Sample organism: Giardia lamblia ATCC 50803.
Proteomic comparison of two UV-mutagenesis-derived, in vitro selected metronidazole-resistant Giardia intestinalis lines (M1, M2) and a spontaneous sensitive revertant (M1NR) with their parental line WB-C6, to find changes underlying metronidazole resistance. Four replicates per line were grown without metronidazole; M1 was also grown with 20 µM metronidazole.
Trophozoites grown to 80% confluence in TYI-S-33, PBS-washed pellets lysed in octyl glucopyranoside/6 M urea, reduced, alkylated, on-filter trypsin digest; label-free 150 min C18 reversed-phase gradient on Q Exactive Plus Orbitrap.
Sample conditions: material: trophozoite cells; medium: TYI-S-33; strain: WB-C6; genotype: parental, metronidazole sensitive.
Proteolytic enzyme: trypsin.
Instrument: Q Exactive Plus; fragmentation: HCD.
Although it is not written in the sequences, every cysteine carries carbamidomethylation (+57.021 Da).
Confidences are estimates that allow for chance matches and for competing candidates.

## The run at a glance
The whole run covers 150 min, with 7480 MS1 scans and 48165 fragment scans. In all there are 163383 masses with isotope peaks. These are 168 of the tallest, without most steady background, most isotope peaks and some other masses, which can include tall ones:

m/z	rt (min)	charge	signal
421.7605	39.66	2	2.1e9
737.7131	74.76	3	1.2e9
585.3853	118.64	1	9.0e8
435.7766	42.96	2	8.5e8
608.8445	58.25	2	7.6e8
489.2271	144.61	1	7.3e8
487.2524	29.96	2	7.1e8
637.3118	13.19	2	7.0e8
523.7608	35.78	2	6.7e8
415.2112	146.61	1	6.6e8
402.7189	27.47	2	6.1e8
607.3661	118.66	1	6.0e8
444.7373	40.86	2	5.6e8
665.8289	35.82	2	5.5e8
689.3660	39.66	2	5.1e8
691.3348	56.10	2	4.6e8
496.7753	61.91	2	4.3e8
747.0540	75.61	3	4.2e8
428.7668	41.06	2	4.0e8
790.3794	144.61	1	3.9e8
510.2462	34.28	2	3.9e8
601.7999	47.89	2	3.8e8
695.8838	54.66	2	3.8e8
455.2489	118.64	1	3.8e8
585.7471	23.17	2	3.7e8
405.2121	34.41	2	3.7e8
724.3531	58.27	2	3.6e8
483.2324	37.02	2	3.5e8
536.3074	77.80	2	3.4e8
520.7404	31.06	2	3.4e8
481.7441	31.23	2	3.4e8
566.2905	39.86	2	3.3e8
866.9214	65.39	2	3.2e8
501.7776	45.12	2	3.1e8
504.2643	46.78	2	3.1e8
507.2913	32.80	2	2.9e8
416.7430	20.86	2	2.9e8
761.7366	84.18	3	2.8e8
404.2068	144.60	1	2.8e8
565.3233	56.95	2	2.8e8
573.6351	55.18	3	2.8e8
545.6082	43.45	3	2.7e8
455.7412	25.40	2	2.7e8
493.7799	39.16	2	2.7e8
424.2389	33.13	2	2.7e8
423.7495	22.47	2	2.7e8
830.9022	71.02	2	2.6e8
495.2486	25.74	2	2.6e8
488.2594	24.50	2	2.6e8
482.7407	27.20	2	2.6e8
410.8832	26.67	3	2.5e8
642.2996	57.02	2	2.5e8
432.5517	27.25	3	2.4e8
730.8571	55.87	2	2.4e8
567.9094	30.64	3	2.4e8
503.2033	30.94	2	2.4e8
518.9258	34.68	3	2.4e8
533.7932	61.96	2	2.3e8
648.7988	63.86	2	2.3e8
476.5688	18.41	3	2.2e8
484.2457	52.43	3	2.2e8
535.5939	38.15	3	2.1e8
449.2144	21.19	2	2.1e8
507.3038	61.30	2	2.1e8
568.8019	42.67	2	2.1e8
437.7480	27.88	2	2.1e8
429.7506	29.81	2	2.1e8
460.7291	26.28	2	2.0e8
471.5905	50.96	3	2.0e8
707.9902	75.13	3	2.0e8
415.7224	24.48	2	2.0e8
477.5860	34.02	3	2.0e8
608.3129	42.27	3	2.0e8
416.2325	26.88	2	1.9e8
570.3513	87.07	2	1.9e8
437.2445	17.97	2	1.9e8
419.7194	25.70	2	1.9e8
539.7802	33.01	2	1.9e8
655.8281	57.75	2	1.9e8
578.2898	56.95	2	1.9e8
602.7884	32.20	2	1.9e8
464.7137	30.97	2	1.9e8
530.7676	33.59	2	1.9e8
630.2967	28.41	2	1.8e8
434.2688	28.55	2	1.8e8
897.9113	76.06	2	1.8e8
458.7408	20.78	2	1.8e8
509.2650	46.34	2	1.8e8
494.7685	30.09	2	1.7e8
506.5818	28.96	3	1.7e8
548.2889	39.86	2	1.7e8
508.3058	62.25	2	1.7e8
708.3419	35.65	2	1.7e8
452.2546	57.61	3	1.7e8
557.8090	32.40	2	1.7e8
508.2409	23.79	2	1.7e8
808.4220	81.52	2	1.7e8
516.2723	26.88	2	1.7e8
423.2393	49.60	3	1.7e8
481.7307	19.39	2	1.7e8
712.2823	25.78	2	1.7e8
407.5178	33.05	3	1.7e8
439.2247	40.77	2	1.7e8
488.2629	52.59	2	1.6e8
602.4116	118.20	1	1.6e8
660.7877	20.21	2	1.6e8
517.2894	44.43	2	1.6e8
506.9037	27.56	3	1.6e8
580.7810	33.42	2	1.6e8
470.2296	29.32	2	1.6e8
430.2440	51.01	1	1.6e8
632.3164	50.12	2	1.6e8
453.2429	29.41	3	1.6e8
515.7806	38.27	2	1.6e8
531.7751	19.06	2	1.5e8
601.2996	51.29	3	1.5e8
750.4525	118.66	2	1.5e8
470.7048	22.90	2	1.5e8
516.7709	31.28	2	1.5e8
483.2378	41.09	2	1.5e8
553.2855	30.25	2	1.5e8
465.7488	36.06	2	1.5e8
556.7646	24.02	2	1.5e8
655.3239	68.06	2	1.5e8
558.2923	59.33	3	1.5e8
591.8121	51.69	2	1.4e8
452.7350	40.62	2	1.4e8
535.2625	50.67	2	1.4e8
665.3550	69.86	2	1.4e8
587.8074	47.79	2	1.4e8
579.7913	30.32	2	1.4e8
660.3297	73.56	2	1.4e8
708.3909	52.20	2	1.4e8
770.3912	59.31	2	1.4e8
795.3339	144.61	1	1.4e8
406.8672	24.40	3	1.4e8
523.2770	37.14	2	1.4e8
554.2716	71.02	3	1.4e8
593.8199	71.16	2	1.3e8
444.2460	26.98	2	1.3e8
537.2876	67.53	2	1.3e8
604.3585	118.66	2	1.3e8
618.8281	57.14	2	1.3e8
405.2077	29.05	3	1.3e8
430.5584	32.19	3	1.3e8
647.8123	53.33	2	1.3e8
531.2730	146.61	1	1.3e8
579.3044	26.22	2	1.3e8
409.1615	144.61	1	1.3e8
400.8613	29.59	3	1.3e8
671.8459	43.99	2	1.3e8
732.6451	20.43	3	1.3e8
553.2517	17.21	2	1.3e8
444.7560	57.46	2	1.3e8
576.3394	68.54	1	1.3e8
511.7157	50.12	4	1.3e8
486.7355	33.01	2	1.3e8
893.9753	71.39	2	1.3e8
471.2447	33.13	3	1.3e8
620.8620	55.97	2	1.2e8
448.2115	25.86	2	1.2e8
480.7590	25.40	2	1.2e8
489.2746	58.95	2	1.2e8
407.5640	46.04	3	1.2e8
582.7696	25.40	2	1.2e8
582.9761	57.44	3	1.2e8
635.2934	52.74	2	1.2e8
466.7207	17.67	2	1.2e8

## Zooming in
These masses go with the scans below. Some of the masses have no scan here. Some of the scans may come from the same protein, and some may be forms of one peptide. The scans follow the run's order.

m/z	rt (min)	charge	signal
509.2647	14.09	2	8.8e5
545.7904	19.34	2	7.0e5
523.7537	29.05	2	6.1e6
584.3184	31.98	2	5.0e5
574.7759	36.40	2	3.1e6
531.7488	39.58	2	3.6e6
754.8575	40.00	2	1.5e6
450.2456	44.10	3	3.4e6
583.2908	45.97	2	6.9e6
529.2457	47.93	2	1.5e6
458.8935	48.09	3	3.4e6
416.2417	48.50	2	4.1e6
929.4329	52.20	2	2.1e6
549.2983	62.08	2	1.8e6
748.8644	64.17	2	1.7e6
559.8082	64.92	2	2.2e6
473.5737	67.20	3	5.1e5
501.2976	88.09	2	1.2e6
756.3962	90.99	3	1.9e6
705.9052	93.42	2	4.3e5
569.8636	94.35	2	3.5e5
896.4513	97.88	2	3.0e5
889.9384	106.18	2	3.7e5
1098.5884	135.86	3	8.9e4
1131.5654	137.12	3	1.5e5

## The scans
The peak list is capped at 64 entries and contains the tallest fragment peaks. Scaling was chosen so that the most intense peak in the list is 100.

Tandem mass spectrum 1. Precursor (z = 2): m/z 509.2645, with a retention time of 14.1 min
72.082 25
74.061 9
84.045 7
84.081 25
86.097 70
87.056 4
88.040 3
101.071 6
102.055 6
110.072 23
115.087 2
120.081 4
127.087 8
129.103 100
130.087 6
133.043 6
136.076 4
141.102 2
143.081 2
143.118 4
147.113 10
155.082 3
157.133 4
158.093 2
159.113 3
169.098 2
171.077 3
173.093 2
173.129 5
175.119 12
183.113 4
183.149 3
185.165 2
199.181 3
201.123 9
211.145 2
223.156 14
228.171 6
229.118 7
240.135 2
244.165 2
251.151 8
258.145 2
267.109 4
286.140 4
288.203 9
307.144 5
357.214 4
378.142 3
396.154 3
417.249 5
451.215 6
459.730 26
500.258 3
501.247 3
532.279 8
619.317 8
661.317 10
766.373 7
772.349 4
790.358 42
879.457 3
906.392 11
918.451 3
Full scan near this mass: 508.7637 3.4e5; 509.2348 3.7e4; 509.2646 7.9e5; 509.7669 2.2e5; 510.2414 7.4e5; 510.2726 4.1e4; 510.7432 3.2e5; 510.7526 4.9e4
Leading candidate: VKEEDELR
Assignment confidence: near certain, 99%
Source protein: Nucleolar GTP-binding protein 1 (GL50803_0016371, A8BMM8)
Peak labels: 72.082 = V immonium, 84.045 = E-H2O immonium, 84.081 = K-NH3 immonium, 86.097 = L/I immonium, 88.040 = D immonium, 102.055 = E immonium, 158.093 = y1-NH3, 175.119 = y1, 211.145 = b2-NH3, 228.171 = b2, 288.203 = y2, 357.214 = b3, 417.249 = y3, 451.215 = y7-NH3(2+), 459.730 = y7(2+), 500.258 = parent-H2O(2+), 661.317 = y5, 772.349 = y6-H2O, 790.358 = y6, 918.451 = y7

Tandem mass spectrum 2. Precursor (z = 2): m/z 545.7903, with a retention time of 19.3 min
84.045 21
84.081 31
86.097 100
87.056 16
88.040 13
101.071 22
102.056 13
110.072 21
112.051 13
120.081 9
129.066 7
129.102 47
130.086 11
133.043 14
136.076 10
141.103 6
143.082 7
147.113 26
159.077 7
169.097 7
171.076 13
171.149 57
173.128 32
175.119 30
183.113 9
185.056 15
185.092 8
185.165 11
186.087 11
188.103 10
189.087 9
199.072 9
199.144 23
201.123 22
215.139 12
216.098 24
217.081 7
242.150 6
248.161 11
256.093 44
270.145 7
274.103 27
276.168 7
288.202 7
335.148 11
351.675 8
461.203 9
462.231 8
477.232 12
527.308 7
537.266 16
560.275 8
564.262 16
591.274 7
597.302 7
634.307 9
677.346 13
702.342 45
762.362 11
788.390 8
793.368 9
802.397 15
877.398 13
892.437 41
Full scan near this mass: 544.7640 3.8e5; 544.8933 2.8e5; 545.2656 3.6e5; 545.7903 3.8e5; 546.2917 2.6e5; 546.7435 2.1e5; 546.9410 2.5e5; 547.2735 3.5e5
Leading candidate: VVSQLSGSGEK
Assignment confidence: near certain, 99%
Source protein: Uncharacterized protein (GL50803_0042377, A8B390)
Peak labels: 84.045 = E-H2O immonium, 84.081 = K-NH3 immonium, 86.097 = L/I immonium, 101.071 = Q immonium, 102.056 = E immonium, 129.102 = y1-H2O, 130.086 = y1-NH3, 147.113 = y1, 171.149 = a2, 199.144 = b2, 256.093 = int SGE-H2O, 274.103 = int SGE, 477.232 = y5, 564.262 = y6, 677.346 = y7, 892.437 = y9

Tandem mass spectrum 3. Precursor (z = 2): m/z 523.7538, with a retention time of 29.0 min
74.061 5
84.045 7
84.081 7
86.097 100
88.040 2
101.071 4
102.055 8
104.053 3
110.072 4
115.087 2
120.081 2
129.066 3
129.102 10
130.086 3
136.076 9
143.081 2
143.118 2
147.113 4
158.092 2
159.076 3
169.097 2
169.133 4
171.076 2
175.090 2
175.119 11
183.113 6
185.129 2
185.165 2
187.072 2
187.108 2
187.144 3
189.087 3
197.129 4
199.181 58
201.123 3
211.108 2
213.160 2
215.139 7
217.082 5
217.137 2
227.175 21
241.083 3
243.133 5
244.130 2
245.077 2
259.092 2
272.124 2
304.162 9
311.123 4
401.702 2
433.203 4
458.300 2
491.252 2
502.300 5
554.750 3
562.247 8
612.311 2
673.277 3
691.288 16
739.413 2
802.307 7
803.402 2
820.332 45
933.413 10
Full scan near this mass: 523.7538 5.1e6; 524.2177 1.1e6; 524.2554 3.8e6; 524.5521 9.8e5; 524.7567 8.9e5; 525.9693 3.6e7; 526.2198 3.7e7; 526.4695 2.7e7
Leading candidate: LLEEEEER
Assignment confidence: near certain, 99%
Source protein: Nucleolar GTP-binding protein 1 (GL50803_0016371, A8BMM8)
Peak labels: 84.045 = E-H2O immonium, 86.097 = L/I immonium, 102.055 = E immonium, 158.092 = y1-NH3, 175.119 = y1, 199.181 = a2, 215.139 = int LE-CO, 227.175 = b2, 241.083 = int EE-H2O, 243.133 = int LE, 259.092 = int EE, 304.162 = y2, 433.203 = y3, 562.247 = y4, 673.277 = y5-H2O, 691.288 = y5, 820.332 = y6, 933.413 = y7

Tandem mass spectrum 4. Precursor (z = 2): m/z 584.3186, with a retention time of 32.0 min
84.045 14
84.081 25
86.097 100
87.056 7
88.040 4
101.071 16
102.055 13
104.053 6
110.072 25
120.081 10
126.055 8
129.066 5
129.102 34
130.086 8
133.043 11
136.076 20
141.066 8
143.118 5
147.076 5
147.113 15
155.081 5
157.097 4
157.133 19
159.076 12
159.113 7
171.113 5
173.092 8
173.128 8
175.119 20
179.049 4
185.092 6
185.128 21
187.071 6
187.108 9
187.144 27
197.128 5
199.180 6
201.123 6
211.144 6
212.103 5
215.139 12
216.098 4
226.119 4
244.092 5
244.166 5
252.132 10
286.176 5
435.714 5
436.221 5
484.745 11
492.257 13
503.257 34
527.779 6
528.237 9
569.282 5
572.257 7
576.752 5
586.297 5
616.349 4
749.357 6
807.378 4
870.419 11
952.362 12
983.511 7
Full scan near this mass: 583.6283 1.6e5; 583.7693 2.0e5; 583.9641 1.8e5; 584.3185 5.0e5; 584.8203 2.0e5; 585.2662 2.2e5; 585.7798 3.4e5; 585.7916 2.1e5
Leading candidate: IALGQLHQCK
Assignment confidence: near certain, 99%
Source protein: Nucleolar GTP-binding protein 1 (GL50803_0016371, A8BMM8)
Peak labels: 84.045 = Q-NH3 immonium, 84.081 = K-NH3 immonium, 86.097 = L/I immonium, 101.071 = Q immonium, 110.072 = H immonium, 129.102 = y1-H2O, 130.086 = y1-NH3, 133.043 = C(cam) immonium, 147.113 = y1, 157.133 = a2, 185.128 = b2, 435.714 = y7(2+), 492.257 = y8(2+), 527.779 = y9(2+), 572.257 = y4, 870.419 = y7, 983.511 = y8

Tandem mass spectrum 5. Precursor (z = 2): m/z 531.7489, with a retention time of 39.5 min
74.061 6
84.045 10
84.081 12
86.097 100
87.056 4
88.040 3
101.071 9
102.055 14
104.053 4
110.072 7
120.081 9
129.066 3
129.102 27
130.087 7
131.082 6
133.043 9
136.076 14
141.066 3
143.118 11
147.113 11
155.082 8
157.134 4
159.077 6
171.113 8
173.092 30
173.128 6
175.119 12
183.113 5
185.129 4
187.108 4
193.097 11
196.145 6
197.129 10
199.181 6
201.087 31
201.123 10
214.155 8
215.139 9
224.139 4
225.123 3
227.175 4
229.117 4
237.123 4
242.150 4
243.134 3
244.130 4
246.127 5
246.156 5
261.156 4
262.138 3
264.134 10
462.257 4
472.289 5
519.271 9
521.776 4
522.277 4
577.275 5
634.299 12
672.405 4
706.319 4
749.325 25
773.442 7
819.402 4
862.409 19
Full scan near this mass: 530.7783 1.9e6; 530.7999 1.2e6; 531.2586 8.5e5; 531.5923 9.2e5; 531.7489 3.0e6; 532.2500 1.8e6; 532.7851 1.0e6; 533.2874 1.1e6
Leading candidate: AEIDDCLAR
Assignment confidence: near certain, 99%
Source protein: Nucleolar GTP-binding protein 1 (GL50803_0016371, A8BMM8)
Peak labels: 84.045 = E-H2O immonium, 86.097 = L/I immonium, 88.040 = D immonium, 102.055 = E immonium, 133.043 = C(cam) immonium, 173.092 = a2, 175.119 = y1, 201.087 = b2, 246.156 = y2, 519.271 = y4, 634.299 = y5, 749.325 = y6, 862.409 = y7

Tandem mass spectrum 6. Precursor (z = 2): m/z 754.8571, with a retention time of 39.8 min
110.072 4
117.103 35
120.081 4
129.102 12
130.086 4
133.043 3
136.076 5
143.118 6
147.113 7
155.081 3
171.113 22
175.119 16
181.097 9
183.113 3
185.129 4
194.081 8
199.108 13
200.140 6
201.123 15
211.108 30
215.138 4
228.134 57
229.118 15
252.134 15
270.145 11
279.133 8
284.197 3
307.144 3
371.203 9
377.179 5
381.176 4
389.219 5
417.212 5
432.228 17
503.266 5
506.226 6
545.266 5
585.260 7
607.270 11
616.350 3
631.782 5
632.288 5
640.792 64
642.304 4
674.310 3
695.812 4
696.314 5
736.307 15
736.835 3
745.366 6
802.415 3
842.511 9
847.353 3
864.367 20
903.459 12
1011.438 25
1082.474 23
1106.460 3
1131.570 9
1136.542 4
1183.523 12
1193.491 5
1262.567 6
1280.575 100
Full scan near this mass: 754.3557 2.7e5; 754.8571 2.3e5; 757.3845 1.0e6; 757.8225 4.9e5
Leading candidate: VQPTAFQETESDR selected as M+1
Assignment confidence: near certain, 99%
Source protein: Dynein axonemal intermediate chain 4 (GL50803_0010254, A8B6X4)
Peak labels: 120.081 = F immonium, 171.113 = int PT-CO, 175.119 = y1, 181.097 = int PT-H2O, 199.108 = int PT, 200.140 = a2, 211.108 = b2-NH3, 228.134 = b2, 252.134 = int PTA-H2O, 270.145 = int PTA, 377.179 = y3, 417.212 = int PTAF, 506.226 = int FQET, 607.270 = y5, 631.782 = y11-H2O(2+), 632.288 = y11-H2O(2+) M+1, 640.792 = y11(2+), 674.310 = int PTAFQE, 695.812 = y12-H2O(2+), 696.314 = y12-NH3(2+), 736.307 = y6, 864.367 = y7, 1011.438 = y8, 1082.474 = y9, 1183.523 = y10, 1262.567 = y11-H2O, 1280.575 = y11

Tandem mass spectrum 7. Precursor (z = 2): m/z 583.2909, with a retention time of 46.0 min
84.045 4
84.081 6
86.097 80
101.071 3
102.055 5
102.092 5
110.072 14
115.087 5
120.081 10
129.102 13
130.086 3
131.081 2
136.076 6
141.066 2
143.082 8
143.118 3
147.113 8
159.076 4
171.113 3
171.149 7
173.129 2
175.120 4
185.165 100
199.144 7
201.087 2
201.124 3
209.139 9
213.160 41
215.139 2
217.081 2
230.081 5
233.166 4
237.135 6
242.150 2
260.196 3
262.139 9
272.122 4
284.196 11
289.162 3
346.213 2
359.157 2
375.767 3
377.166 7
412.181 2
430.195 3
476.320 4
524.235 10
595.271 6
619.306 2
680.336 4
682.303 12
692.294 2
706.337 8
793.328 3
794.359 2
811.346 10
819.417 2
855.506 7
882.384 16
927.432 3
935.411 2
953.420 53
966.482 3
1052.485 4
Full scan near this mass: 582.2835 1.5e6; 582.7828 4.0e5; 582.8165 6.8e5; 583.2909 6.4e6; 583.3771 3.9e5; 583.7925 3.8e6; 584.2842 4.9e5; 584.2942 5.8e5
Leading candidate: LVAAESAFDDK
Assignment confidence: near certain, 99%
Source protein: Nucleolar GTP-binding protein 1 (GL50803_0016371, A8BMM8)
Peak labels: 84.045 = E-H2O immonium, 84.081 = K-NH3 immonium, 86.097 = L/I immonium, 102.055 = E immonium, 115.087 = int AA-CO, 120.081 = F immonium, 129.102 = y1-H2O, 130.086 = y1-NH3, 131.081 = int SA-CO, 141.066 = int SA-H2O, 143.082 = int AA, 143.118 = int VA-CO, 147.113 = y1, 159.076 = int SA, 171.113 = int VA, 185.165 = a2, 201.087 = int AE, 213.160 = b2, 217.081 = int ES, 242.150 = int VAA, 262.139 = y2, 272.122 = int AAE, 284.196 = b3, 359.157 = y3-H2O, 377.166 = y3, 524.235 = y4, 595.271 = y5, 682.303 = y6, 793.328 = y7-H2O, 811.346 = y7, 882.384 = y8, 935.411 = y9-H2O, 953.420 = y9, 1052.485 = y10

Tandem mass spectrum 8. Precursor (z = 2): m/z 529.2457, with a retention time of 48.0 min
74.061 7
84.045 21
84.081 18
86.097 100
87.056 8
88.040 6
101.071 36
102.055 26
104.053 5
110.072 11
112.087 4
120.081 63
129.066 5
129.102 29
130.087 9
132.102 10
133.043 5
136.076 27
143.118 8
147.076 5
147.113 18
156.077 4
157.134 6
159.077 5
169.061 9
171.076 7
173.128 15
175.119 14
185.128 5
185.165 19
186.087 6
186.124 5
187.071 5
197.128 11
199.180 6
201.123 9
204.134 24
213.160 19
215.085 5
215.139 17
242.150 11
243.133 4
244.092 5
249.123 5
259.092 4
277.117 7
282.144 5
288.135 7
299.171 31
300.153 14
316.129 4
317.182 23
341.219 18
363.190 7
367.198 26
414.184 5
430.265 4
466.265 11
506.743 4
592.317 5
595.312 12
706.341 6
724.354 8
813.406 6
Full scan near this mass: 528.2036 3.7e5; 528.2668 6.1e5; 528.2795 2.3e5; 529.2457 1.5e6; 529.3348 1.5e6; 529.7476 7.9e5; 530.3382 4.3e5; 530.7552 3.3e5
Leading candidate: EGFEEVYGK
Assignment confidence: near certain, 99%
Source protein: Ribosome biogenesis protein Brix (GL50803_003589, A8BJN9)
Peak labels: 84.045 = E-H2O immonium, 84.081 = K-NH3 immonium, 102.055 = a1, 120.081 = F immonium, 129.102 = y1-H2O, 130.087 = y1-NH3, 136.076 = Y immonium, 147.113 = y1, 159.077 = a2, 169.061 = b2-H2O, 186.124 = y2-H2O, 187.071 = b2, 204.134 = y2, 316.129 = b3-H2O, 367.198 = y3, 466.265 = y4, 595.312 = y5, 706.341 = y6-H2O, 724.354 = y6

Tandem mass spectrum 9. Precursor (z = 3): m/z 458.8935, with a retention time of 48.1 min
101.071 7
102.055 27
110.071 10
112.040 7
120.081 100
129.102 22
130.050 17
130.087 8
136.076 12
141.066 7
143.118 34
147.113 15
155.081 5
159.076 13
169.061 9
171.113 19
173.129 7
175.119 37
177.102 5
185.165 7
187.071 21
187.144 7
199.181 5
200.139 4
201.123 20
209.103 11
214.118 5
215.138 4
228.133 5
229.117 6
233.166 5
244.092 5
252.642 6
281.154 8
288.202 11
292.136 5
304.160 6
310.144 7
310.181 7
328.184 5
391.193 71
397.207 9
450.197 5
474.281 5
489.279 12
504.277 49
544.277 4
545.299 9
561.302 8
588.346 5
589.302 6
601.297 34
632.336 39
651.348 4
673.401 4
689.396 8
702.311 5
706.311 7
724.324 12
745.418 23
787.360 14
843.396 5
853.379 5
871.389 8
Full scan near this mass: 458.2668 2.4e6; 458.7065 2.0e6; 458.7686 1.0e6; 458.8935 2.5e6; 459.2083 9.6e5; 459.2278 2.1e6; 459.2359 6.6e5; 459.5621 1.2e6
Leading candidate: AHTIEDGFISER
Assignment confidence: near certain, 99%
Source protein: Nucleolar GTP-binding protein 1 (GL50803_0016371, A8BMM8)
Peak labels: 102.055 = E immonium, 110.071 = H immonium, 120.081 = F immonium, 175.119 = y1, 209.103 = b2, 252.642 = y4(2+), 304.160 = y2, 391.193 = y3, 504.277 = y4, 651.348 = y5, 706.311 = b7-H2O, 724.324 = b7, 843.396 = a8, 853.379 = b8-H2O, 871.389 = b8

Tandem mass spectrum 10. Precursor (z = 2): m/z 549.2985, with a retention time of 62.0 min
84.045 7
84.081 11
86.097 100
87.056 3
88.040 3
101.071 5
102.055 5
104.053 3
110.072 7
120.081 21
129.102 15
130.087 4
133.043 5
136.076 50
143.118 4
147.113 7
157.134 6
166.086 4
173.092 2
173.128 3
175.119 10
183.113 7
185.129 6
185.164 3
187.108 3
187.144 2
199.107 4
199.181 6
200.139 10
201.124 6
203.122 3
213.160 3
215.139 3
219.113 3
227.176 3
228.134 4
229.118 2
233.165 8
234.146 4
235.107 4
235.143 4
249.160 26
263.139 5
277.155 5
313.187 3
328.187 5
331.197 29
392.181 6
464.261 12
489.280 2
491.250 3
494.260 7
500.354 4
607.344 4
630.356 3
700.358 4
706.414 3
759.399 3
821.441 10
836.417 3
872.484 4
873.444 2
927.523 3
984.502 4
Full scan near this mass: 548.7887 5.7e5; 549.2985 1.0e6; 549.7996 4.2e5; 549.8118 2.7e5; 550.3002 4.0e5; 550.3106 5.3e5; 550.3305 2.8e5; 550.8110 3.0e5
Leading candidate: LYDVLYPSK
Assignment confidence: near certain, 99%
Source protein: Nucleolar GTP-binding protein 1 (GL50803_0016371, A8BMM8)
Peak labels: 84.081 = K-NH3 immonium, 86.097 = L/I immonium, 88.040 = D immonium, 129.102 = y1-H2O, 130.087 = y1-NH3, 136.076 = Y immonium, 147.113 = y1, 185.164 = int VL-CO, 213.160 = int VL, 234.146 = y2, 249.160 = a2, 277.155 = b2, 313.187 = y3-H2O, 328.187 = int DVL, 331.197 = y3, 392.181 = b3, 491.250 = b4, 494.260 = y4, 607.344 = y5, 706.414 = y6, 821.441 = y7, 984.502 = y8

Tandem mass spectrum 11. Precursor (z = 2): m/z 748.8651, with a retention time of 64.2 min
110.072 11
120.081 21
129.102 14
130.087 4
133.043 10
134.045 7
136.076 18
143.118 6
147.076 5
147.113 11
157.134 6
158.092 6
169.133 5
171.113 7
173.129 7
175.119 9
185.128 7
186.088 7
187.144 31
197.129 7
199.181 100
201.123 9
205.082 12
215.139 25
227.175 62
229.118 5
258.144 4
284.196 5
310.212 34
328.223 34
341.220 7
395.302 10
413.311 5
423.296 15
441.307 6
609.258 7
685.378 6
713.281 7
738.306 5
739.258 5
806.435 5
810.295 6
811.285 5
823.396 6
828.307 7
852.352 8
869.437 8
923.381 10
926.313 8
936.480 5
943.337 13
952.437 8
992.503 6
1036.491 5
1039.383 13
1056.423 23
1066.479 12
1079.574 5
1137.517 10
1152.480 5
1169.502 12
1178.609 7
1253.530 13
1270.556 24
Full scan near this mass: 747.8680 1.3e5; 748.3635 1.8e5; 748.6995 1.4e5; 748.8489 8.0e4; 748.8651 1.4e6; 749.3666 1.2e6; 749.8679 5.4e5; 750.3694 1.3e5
Leading candidate: ILTILDDHQENAD
Assignment confidence: near certain, 99%
Source protein: Dynein axonemal intermediate chain 4 (GL50803_0010254, A8B6X4)
Peak labels: 110.072 = H immonium, 134.045 = y1, 158.092 = int NA-CO, 186.088 = int NA, 187.144 = int LT-CO, 197.129 = int LT-H2O, 199.181 = a2, 201.123 = int LD-CO, 205.082 = y2, 215.139 = int LT, 227.175 = b2, 229.118 = int LD, 310.212 = b3-H2O, 328.223 = b3, 413.311 = a4, 423.296 = b4-H2O, 441.307 = b4, 713.281 = y6, 810.295 = y7-H2O, 811.285 = y7-NH3, 828.307 = y7, 926.313 = y8-NH3, 943.337 = y8, 1056.423 = y9, 1152.480 = y10-NH3, 1169.502 = y10, 1178.609 = b10, 1253.530 = y11-NH3, 1270.556 = y11

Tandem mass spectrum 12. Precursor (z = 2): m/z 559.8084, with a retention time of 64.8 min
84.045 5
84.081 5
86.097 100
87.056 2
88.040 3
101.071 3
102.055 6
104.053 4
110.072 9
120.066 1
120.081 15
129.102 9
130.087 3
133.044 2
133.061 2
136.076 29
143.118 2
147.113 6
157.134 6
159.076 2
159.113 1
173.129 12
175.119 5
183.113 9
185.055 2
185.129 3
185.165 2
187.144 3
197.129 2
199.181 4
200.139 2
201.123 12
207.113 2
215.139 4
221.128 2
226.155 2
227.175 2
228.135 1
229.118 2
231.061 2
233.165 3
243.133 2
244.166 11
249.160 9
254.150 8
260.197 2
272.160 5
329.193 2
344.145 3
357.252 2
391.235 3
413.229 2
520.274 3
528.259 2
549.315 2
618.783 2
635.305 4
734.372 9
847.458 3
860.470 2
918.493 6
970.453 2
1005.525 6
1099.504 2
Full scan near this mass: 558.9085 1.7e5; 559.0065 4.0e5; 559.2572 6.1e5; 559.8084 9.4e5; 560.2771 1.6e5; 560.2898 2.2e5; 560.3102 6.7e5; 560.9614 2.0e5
Leading candidate: ISAIVDEFPK
Assignment confidence: near certain, 99%
Source protein: Nucleolar GTP-binding protein 1 (GL50803_0016371, A8BMM8)
Peak labels: 84.045 = E-H2O immonium, 84.081 = K-NH3 immonium, 86.097 = L/I immonium, 88.040 = D immonium, 102.055 = E immonium, 120.081 = F immonium, 129.102 = y1-H2O, 130.087 = y1-NH3, 147.113 = y1, 157.134 = int AI-CO, 159.076 = int SA, 173.129 = a2, 183.113 = b2-H2O, 185.129 = int AI, 201.123 = b2, 226.155 = y2-H2O, 244.166 = y2, 254.150 = b3-H2O, 272.160 = b3, 344.145 = int VDE, 391.235 = y3, 520.274 = y4, 635.305 = y5, 734.372 = y6, 847.458 = y7, 918.493 = y8, 1005.525 = y9

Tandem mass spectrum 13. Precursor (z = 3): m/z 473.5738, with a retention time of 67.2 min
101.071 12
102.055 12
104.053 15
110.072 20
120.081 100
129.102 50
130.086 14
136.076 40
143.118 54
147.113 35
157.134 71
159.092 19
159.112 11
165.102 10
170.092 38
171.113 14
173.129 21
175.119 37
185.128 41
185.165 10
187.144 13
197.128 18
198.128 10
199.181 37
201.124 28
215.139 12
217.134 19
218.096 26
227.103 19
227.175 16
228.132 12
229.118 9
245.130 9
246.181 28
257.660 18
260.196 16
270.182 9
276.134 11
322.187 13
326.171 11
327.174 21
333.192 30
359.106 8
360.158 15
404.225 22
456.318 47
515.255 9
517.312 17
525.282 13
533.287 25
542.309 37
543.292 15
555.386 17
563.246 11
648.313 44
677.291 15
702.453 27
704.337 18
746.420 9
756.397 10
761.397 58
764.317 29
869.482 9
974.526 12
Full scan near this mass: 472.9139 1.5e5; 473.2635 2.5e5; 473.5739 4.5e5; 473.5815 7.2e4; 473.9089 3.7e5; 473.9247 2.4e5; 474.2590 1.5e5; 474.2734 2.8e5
Leading candidate: KNWLLSNDDWK
Assignment confidence: very likely, 90%
Source protein: Nucleolar GTP-binding protein 1 (GL50803_0016371, A8BMM8)
Peak labels: 129.102 = y1-H2O, 130.086 = y1-NH3, 147.113 = y1, 159.092 = W immonium, 333.192 = y2, 525.282 = b4-NH3, 542.309 = b4, 563.246 = y4, 677.291 = y5, 764.317 = y6

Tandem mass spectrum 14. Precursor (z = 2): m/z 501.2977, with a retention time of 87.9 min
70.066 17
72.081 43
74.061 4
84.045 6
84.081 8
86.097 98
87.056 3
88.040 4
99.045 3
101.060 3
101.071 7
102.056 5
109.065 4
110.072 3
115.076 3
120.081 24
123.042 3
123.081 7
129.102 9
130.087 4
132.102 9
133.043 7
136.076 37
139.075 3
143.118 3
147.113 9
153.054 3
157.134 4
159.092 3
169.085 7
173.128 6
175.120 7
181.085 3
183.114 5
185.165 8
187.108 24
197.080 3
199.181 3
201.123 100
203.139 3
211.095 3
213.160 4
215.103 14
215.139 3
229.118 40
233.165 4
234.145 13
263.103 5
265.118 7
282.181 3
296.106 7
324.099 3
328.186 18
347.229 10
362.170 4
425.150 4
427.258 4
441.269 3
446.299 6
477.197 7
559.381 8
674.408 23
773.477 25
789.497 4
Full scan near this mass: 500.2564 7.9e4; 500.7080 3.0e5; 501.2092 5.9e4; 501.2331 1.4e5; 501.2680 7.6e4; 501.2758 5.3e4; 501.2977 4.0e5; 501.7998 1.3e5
Leading candidate: DLVDIVLSK
Assignment confidence: near certain, 99%
Source protein: Nucleolar GTP-binding protein 1 (GL50803_0016371, A8BMM8)
Peak labels: 72.081 = V immonium, 84.081 = K-NH3 immonium, 86.097 = L/I immonium, 88.040 = a1, 129.102 = y1-H2O, 130.087 = y1-NH3, 147.113 = y1, 185.165 = int LV-CO, 187.108 = int VD-CO, 201.123 = a2, 213.160 = int LV, 215.103 = int VD, 215.139 = y4-NH3(2+), 229.118 = b2, 234.145 = y2, 328.186 = b3, 347.229 = y3, 427.258 = int VDIV, 441.269 = int LVDI, 446.299 = y4, 559.381 = y5, 674.408 = y6, 773.477 = y7

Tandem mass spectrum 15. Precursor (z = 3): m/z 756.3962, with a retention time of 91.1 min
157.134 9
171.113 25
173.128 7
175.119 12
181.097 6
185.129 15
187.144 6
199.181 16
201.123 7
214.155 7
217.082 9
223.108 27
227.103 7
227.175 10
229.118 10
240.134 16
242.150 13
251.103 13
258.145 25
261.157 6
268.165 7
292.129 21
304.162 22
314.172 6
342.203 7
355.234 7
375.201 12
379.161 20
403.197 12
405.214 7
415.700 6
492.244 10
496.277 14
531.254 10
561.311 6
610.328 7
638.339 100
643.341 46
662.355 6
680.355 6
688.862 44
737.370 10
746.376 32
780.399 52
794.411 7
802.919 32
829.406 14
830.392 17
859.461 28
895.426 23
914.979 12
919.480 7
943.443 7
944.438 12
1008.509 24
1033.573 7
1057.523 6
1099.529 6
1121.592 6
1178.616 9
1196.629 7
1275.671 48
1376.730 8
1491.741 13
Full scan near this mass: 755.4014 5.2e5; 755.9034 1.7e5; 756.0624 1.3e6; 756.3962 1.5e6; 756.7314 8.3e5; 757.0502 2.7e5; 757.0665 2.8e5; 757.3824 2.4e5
Leading candidate: GLSYQLIDTPGLLDHPLEER selected as M+1
Assignment confidence: near certain, 99%
Source protein: Nucleolar GTP-binding protein 1 (GL50803_0016371, A8BMM8)
Peak labels: 171.113 = b2, 173.128 = int LS-CO, 175.119 = y1, 199.181 = int LI-CO, 201.123 = int LS, 214.155 = int QL-CO, 217.082 = int DT, 223.108 = int SY-CO, 227.175 = int LI, 229.118 = int ID, 240.134 = b3-H2O, 242.150 = int QL, 251.103 = int SY, 258.145 = b3, 268.165 = int PGL, 292.129 = int YQ, 304.162 = y2, 342.203 = int LID, 355.234 = int QLI, 379.161 = int SYQ, 403.197 = b4-H2O, 405.214 = int YQL, 492.244 = int LSYQ, 496.277 = int PGLLD, 531.254 = b5-H2O, 638.339 = y11(2+), 643.341 = y5, 662.355 = b6, 680.355 = y12-NH3(2+), 688.862 = y12(2+), 737.370 = y13-H2O(2+), 746.376 = y13(2+), 780.399 = y6, 794.411 = y14-NH3(2+), 802.919 = y14(2+), 859.461 = y15(2+), 895.426 = y7, 914.979 = y16-NH3(2+), 1008.509 = y8, 1121.592 = y9, 1178.616 = y10, 1275.671 = y11, 1376.730 = y12, 1491.741 = y13

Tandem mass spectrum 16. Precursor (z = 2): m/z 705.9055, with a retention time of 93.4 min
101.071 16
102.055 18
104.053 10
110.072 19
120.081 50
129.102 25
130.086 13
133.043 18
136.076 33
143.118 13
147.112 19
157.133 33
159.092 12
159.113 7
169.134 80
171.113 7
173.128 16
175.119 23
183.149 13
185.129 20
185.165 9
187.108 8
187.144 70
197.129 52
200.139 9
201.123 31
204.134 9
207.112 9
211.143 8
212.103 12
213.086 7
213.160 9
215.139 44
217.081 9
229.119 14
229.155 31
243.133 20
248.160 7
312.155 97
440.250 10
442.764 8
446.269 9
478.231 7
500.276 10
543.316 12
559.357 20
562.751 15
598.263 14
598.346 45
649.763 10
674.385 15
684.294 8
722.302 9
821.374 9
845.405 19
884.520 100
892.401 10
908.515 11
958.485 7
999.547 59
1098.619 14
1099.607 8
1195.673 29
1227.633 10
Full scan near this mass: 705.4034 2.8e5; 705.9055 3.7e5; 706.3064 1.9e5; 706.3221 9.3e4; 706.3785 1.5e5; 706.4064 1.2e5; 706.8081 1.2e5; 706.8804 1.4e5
Leading candidate: TLPVDPIDLALSR selected as M+1
Assignment confidence: near certain, 99%
Source protein: Ribosome biogenesis protein Brix (GL50803_003589, A8BJN9)
Peak labels: 175.119 = y1, 187.144 = a2, 197.129 = b2-H2O, 215.139 = b2, 312.155 = int PVD, 442.764 = y8(2+), 446.269 = y4, 500.276 = y9(2+), 559.357 = y5, 674.385 = y6, 884.520 = y8, 999.547 = y9, 1098.619 = y10, 1195.673 = y11

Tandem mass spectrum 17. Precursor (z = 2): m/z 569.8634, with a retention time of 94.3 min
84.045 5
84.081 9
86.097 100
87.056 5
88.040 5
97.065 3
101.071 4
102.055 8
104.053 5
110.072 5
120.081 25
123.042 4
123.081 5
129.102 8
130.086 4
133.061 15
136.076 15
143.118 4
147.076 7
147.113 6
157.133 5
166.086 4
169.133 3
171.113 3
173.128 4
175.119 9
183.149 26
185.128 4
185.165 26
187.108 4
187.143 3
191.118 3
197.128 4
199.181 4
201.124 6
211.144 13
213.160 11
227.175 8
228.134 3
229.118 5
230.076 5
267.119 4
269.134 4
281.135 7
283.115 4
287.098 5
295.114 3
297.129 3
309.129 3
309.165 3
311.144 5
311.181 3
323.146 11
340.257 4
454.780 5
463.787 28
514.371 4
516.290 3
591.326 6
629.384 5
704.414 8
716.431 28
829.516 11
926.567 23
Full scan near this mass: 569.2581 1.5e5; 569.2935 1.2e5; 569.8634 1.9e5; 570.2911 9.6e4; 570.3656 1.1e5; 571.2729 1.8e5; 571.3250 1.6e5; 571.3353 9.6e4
Leading candidate: VIPLSDLLLR
Assignment confidence: near certain, 99%
Source protein: Uncharacterized protein (GL50803_0042377, A8B390)
Peak labels: 86.097 = L/I immonium, 88.040 = D immonium, 173.128 = int LS-CO, 175.119 = y1, 183.149 = int IP-CO, 185.165 = a2, 199.181 = int LL-CO, 201.124 = int LS, 211.144 = int IP, 213.160 = b2, 227.175 = int LL, 229.118 = int DL, 340.257 = int LLL, 454.780 = y8-H2O(2+), 463.787 = y8(2+), 514.371 = y4, 716.431 = y6, 829.516 = y7, 926.567 = y8

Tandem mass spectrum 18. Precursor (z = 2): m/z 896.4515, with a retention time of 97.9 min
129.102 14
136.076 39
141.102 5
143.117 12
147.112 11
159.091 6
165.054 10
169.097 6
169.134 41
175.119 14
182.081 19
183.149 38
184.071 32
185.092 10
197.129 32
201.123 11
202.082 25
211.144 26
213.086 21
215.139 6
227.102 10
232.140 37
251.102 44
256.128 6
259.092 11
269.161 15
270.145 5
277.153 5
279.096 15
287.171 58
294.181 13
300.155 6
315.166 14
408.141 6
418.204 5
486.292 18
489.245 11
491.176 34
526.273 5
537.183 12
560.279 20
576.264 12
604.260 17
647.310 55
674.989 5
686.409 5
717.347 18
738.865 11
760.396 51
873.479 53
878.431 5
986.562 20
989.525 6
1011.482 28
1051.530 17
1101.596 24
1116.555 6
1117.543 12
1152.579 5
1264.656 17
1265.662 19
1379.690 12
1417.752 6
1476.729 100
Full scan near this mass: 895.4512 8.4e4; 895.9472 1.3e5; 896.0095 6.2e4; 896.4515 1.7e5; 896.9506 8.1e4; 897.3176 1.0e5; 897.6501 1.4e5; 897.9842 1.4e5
Leading candidate: GSGLPDYDILLSAAADGR selected as M+1
Assignment confidence: near certain, 99%
Source protein: Dynein axonemal intermediate chain 4 (GL50803_0010254, A8B6X4)
Peak labels: 136.076 = Y immonium, 175.119 = y1, 183.149 = int LP-CO, 184.071 = b3-H2O, 185.092 = int PD-CO, 201.123 = int LS, 202.082 = b3, 211.144 = int LP, 213.086 = int PD, 232.140 = y2, 251.102 = int DY-CO, 279.096 = int DY, 287.171 = a4, 315.166 = b4, 418.204 = y4, 489.245 = y5, 491.176 = int PDYD, 560.279 = y6, 604.260 = int PDYDI, 647.310 = y7, 717.347 = int PDYDIL, 738.865 = y14(2+), 760.396 = y8, 873.479 = y9, 986.562 = y10, 1101.596 = y11, 1264.656 = y12, 1265.662 = y12 M+1, 1379.690 = y13, 1476.729 = y14

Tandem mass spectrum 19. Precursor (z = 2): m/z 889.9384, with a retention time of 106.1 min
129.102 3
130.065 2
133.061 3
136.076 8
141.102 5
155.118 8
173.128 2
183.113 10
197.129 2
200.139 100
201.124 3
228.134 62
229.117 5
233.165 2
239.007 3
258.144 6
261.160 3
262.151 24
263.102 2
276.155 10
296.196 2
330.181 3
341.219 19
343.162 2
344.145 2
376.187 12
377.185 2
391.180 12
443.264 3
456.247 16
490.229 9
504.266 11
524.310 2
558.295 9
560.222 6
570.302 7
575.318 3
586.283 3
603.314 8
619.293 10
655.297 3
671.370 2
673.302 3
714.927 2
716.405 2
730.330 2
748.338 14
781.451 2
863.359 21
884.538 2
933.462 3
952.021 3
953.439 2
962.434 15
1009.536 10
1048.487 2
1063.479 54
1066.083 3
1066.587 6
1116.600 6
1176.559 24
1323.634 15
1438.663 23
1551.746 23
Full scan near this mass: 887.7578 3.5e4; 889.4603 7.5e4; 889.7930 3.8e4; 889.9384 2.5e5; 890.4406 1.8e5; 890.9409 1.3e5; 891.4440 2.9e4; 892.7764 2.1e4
Leading candidate: NILDFITVDEDIDEK
Assignment confidence: near certain, 99%
Source protein: Nucleolar GTP-binding protein 1 (GL50803_0016371, A8BMM8)
Peak labels: 129.102 = y1-H2O, 173.128 = int TV-CO, 183.113 = int TV-H2O, 200.139 = a2, 201.124 = int TV, 228.134 = b2, 229.117 = int LD, 233.165 = int FI-CO, 258.144 = y2-H2O, 261.160 = int FI, 263.102 = int DF, 276.155 = y2, 341.219 = b3, 344.145 = int VDE, 376.187 = int LDF, 391.180 = y3, 456.247 = b4, 504.266 = y4, 575.318 = a5, 586.283 = b5-NH3, 603.314 = b5, 619.293 = y5, 716.405 = b6, 730.330 = y6-H2O, 748.338 = y6, 863.359 = y7, 962.434 = y8, 1063.479 = y9, 1176.559 = y10, 1323.634 = y11, 1438.663 = y12, 1551.746 = y13

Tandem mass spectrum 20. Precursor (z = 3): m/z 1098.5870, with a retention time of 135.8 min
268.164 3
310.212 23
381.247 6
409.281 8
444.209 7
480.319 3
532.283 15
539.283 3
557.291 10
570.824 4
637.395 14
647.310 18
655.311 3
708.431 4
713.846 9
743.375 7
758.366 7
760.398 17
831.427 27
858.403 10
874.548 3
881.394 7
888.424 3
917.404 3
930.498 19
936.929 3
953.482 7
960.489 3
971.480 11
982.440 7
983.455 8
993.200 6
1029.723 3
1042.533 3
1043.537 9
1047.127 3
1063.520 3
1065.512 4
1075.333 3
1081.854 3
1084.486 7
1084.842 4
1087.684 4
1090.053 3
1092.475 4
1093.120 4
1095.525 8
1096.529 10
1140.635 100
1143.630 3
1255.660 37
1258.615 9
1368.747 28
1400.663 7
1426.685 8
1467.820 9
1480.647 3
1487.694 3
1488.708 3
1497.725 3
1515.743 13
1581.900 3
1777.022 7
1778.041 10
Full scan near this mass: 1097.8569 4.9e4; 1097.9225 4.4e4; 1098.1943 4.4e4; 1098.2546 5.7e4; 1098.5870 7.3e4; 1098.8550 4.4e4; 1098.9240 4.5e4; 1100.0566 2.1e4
Leading candidate: AGSVEIWDIADTSVAPVLVLDPIVALDTQQR selected as M+2
Assignment confidence: near certain, 99%
Source protein: Dynein axonemal intermediate chain 4 (GL50803_0010254, A8B6X4)
Peak labels: 268.164 = int VAP, 310.212 = int PVL, 381.247 = int APVL, 409.281 = int PVLV, 444.209 = b5, 532.283 = y4, 539.283 = b6-H2O, 557.291 = b6, 570.824 = y10(2+), 637.395 = int PVLVLD, 647.310 = y5, 743.375 = b7, 760.398 = y6, 831.427 = y7, 858.403 = b8, 930.498 = y8, 953.482 = b9-H2O, 971.480 = b9, 1042.533 = b10, 1043.537 = b10 M+1, 1140.635 = y10, 1255.660 = y11, 1258.615 = b12, 1368.747 = y12, 1426.685 = b14-H2O, 1467.820 = y13, 1497.725 = b15-H2O, 1515.743 = b15, 1777.022 = y16, 1778.041 = y16 M+1

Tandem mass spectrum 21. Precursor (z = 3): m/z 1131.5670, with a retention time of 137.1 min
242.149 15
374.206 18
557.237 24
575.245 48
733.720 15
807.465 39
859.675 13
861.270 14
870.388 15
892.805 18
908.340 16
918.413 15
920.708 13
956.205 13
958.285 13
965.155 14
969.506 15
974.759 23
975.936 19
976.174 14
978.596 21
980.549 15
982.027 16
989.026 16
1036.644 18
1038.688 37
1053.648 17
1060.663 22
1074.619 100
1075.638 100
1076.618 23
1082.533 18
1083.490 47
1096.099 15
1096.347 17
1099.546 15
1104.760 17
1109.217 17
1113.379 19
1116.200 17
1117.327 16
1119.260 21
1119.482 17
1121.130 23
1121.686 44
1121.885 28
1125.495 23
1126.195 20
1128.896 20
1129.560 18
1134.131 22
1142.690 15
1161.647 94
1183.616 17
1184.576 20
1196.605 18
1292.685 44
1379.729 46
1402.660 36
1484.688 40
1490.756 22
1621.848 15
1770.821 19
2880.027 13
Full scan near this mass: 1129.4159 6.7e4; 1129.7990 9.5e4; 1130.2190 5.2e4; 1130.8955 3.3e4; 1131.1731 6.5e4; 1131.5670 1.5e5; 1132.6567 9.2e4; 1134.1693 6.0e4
Leading candidate: ADTWTPDQLSADDIQLLQSMSPAVSFLEALK selected as M+2
Assignment confidence: toss-up, 60%
Source protein: Nucleolar GTP-binding protein 1 (GL50803_0016371, A8BMM8), if the peptide is right
Peak labels: 557.237 = b5-H2O, 575.245 = b5, 807.465 = y7, 1074.619 = y10, 1161.647 = y11, 1292.685 = y12, 1379.729 = y13, 1490.756 = y14-NH3, 1770.821 = b16

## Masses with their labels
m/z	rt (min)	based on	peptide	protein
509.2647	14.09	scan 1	VKEEDELR	Nucleolar GTP-binding protein 1 (A8BMM8)
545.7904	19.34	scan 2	VVSQLSGSGEK	Uncharacterized protein (A8B390)
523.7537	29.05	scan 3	LLEEEEER	Nucleolar GTP-binding protein 1 (A8BMM8)
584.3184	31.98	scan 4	IALGQLHQCK	Nucleolar GTP-binding protein 1 (A8BMM8)
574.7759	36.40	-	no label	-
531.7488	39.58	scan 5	AEIDDCLAR	Nucleolar GTP-binding protein 1 (A8BMM8)
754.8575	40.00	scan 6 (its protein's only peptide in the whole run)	VQPTAFQETESDR selected as M+1	Dynein axonemal intermediate chain 4 (A8B6X4) (rests on one peptide)
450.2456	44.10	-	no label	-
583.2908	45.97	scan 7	LVAAESAFDDK	Nucleolar GTP-binding protein 1 (A8BMM8)
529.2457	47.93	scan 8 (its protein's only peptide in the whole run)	EGFEEVYGK	Ribosome biogenesis protein Brix (A8BJN9) (rests on one peptide)
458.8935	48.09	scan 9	AHTIEDGFISER	Nucleolar GTP-binding protein 1 (A8BMM8)
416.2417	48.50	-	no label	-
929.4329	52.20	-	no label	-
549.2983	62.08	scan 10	LYDVLYPSK	Nucleolar GTP-binding protein 1 (A8BMM8)
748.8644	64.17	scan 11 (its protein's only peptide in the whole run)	ILTILDDHQENAD	Dynein axonemal intermediate chain 4 (A8B6X4) (rests on one peptide)
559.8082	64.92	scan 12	ISAIVDEFPK	Nucleolar GTP-binding protein 1 (A8BMM8)
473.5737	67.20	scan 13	KNWLLSNDDWK	Nucleolar GTP-binding protein 1 (A8BMM8)
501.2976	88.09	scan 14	DLVDIVLSK	Nucleolar GTP-binding protein 1 (A8BMM8)
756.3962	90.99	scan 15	GLSYQLIDTPGLLDHPLEER selected as M+1	Nucleolar GTP-binding protein 1 (A8BMM8)
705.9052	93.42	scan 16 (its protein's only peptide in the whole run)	TLPVDPIDLALSR selected as M+1	Ribosome biogenesis protein Brix (A8BJN9) (rests on one peptide)
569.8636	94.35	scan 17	VIPLSDLLLR	Uncharacterized protein (A8B390)
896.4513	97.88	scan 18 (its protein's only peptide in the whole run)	GSGLPDYDILLSAAADGR selected as M+1	Dynein axonemal intermediate chain 4 (A8B6X4) (rests on one peptide)
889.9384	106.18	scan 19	NILDFITVDEDIDEK	Nucleolar GTP-binding protein 1 (A8BMM8)
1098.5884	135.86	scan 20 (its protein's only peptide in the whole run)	AGSVEIWDIADTSVAPVLVLDPIVALDTQQR selected as M+2	Dynein axonemal intermediate chain 4 (A8B6X4) (rests on one peptide)
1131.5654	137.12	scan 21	ADTWTPDQLSADDIQLLQSMSPAVSFLEALK selected as M+2 (uncertain)	Nucleolar GTP-binding protein 1 (A8BMM8), if the peptide is right

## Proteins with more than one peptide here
- Scans 1, 3, 4, 5, 7, 9, 10, 12, 13, 14, 15 and 19: 12 peptides of Nucleolar GTP-binding protein 1 (GL50803_0016371, A8BMM8). These scans cover residues 17-25, 62-71, 94-103, 214-233, 321-338, 350-357, 447-458, 476-486, 498-512 and 515-533 of its 676 residues. Scan 21 may belong here too.
- Scans 2 and 17: 2 peptides of Uncharacterized protein (GL50803_0042377, A8B390). These scans cover residues 278-288 and 644-653 of its 1632 residues.
- Scans 6, 11, 18 and 20: 4 peptides of Dynein axonemal intermediate chain 4 (GL50803_0010254, A8B6X4). These scans cover residues 509-526, 681-711 and 779-804 of its 804 residues.
- Scans 8 and 16: 2 peptides of Ribosome biogenesis protein Brix (GL50803_003589, A8BJN9). These scans cover residues 256-277 of its 348 residues.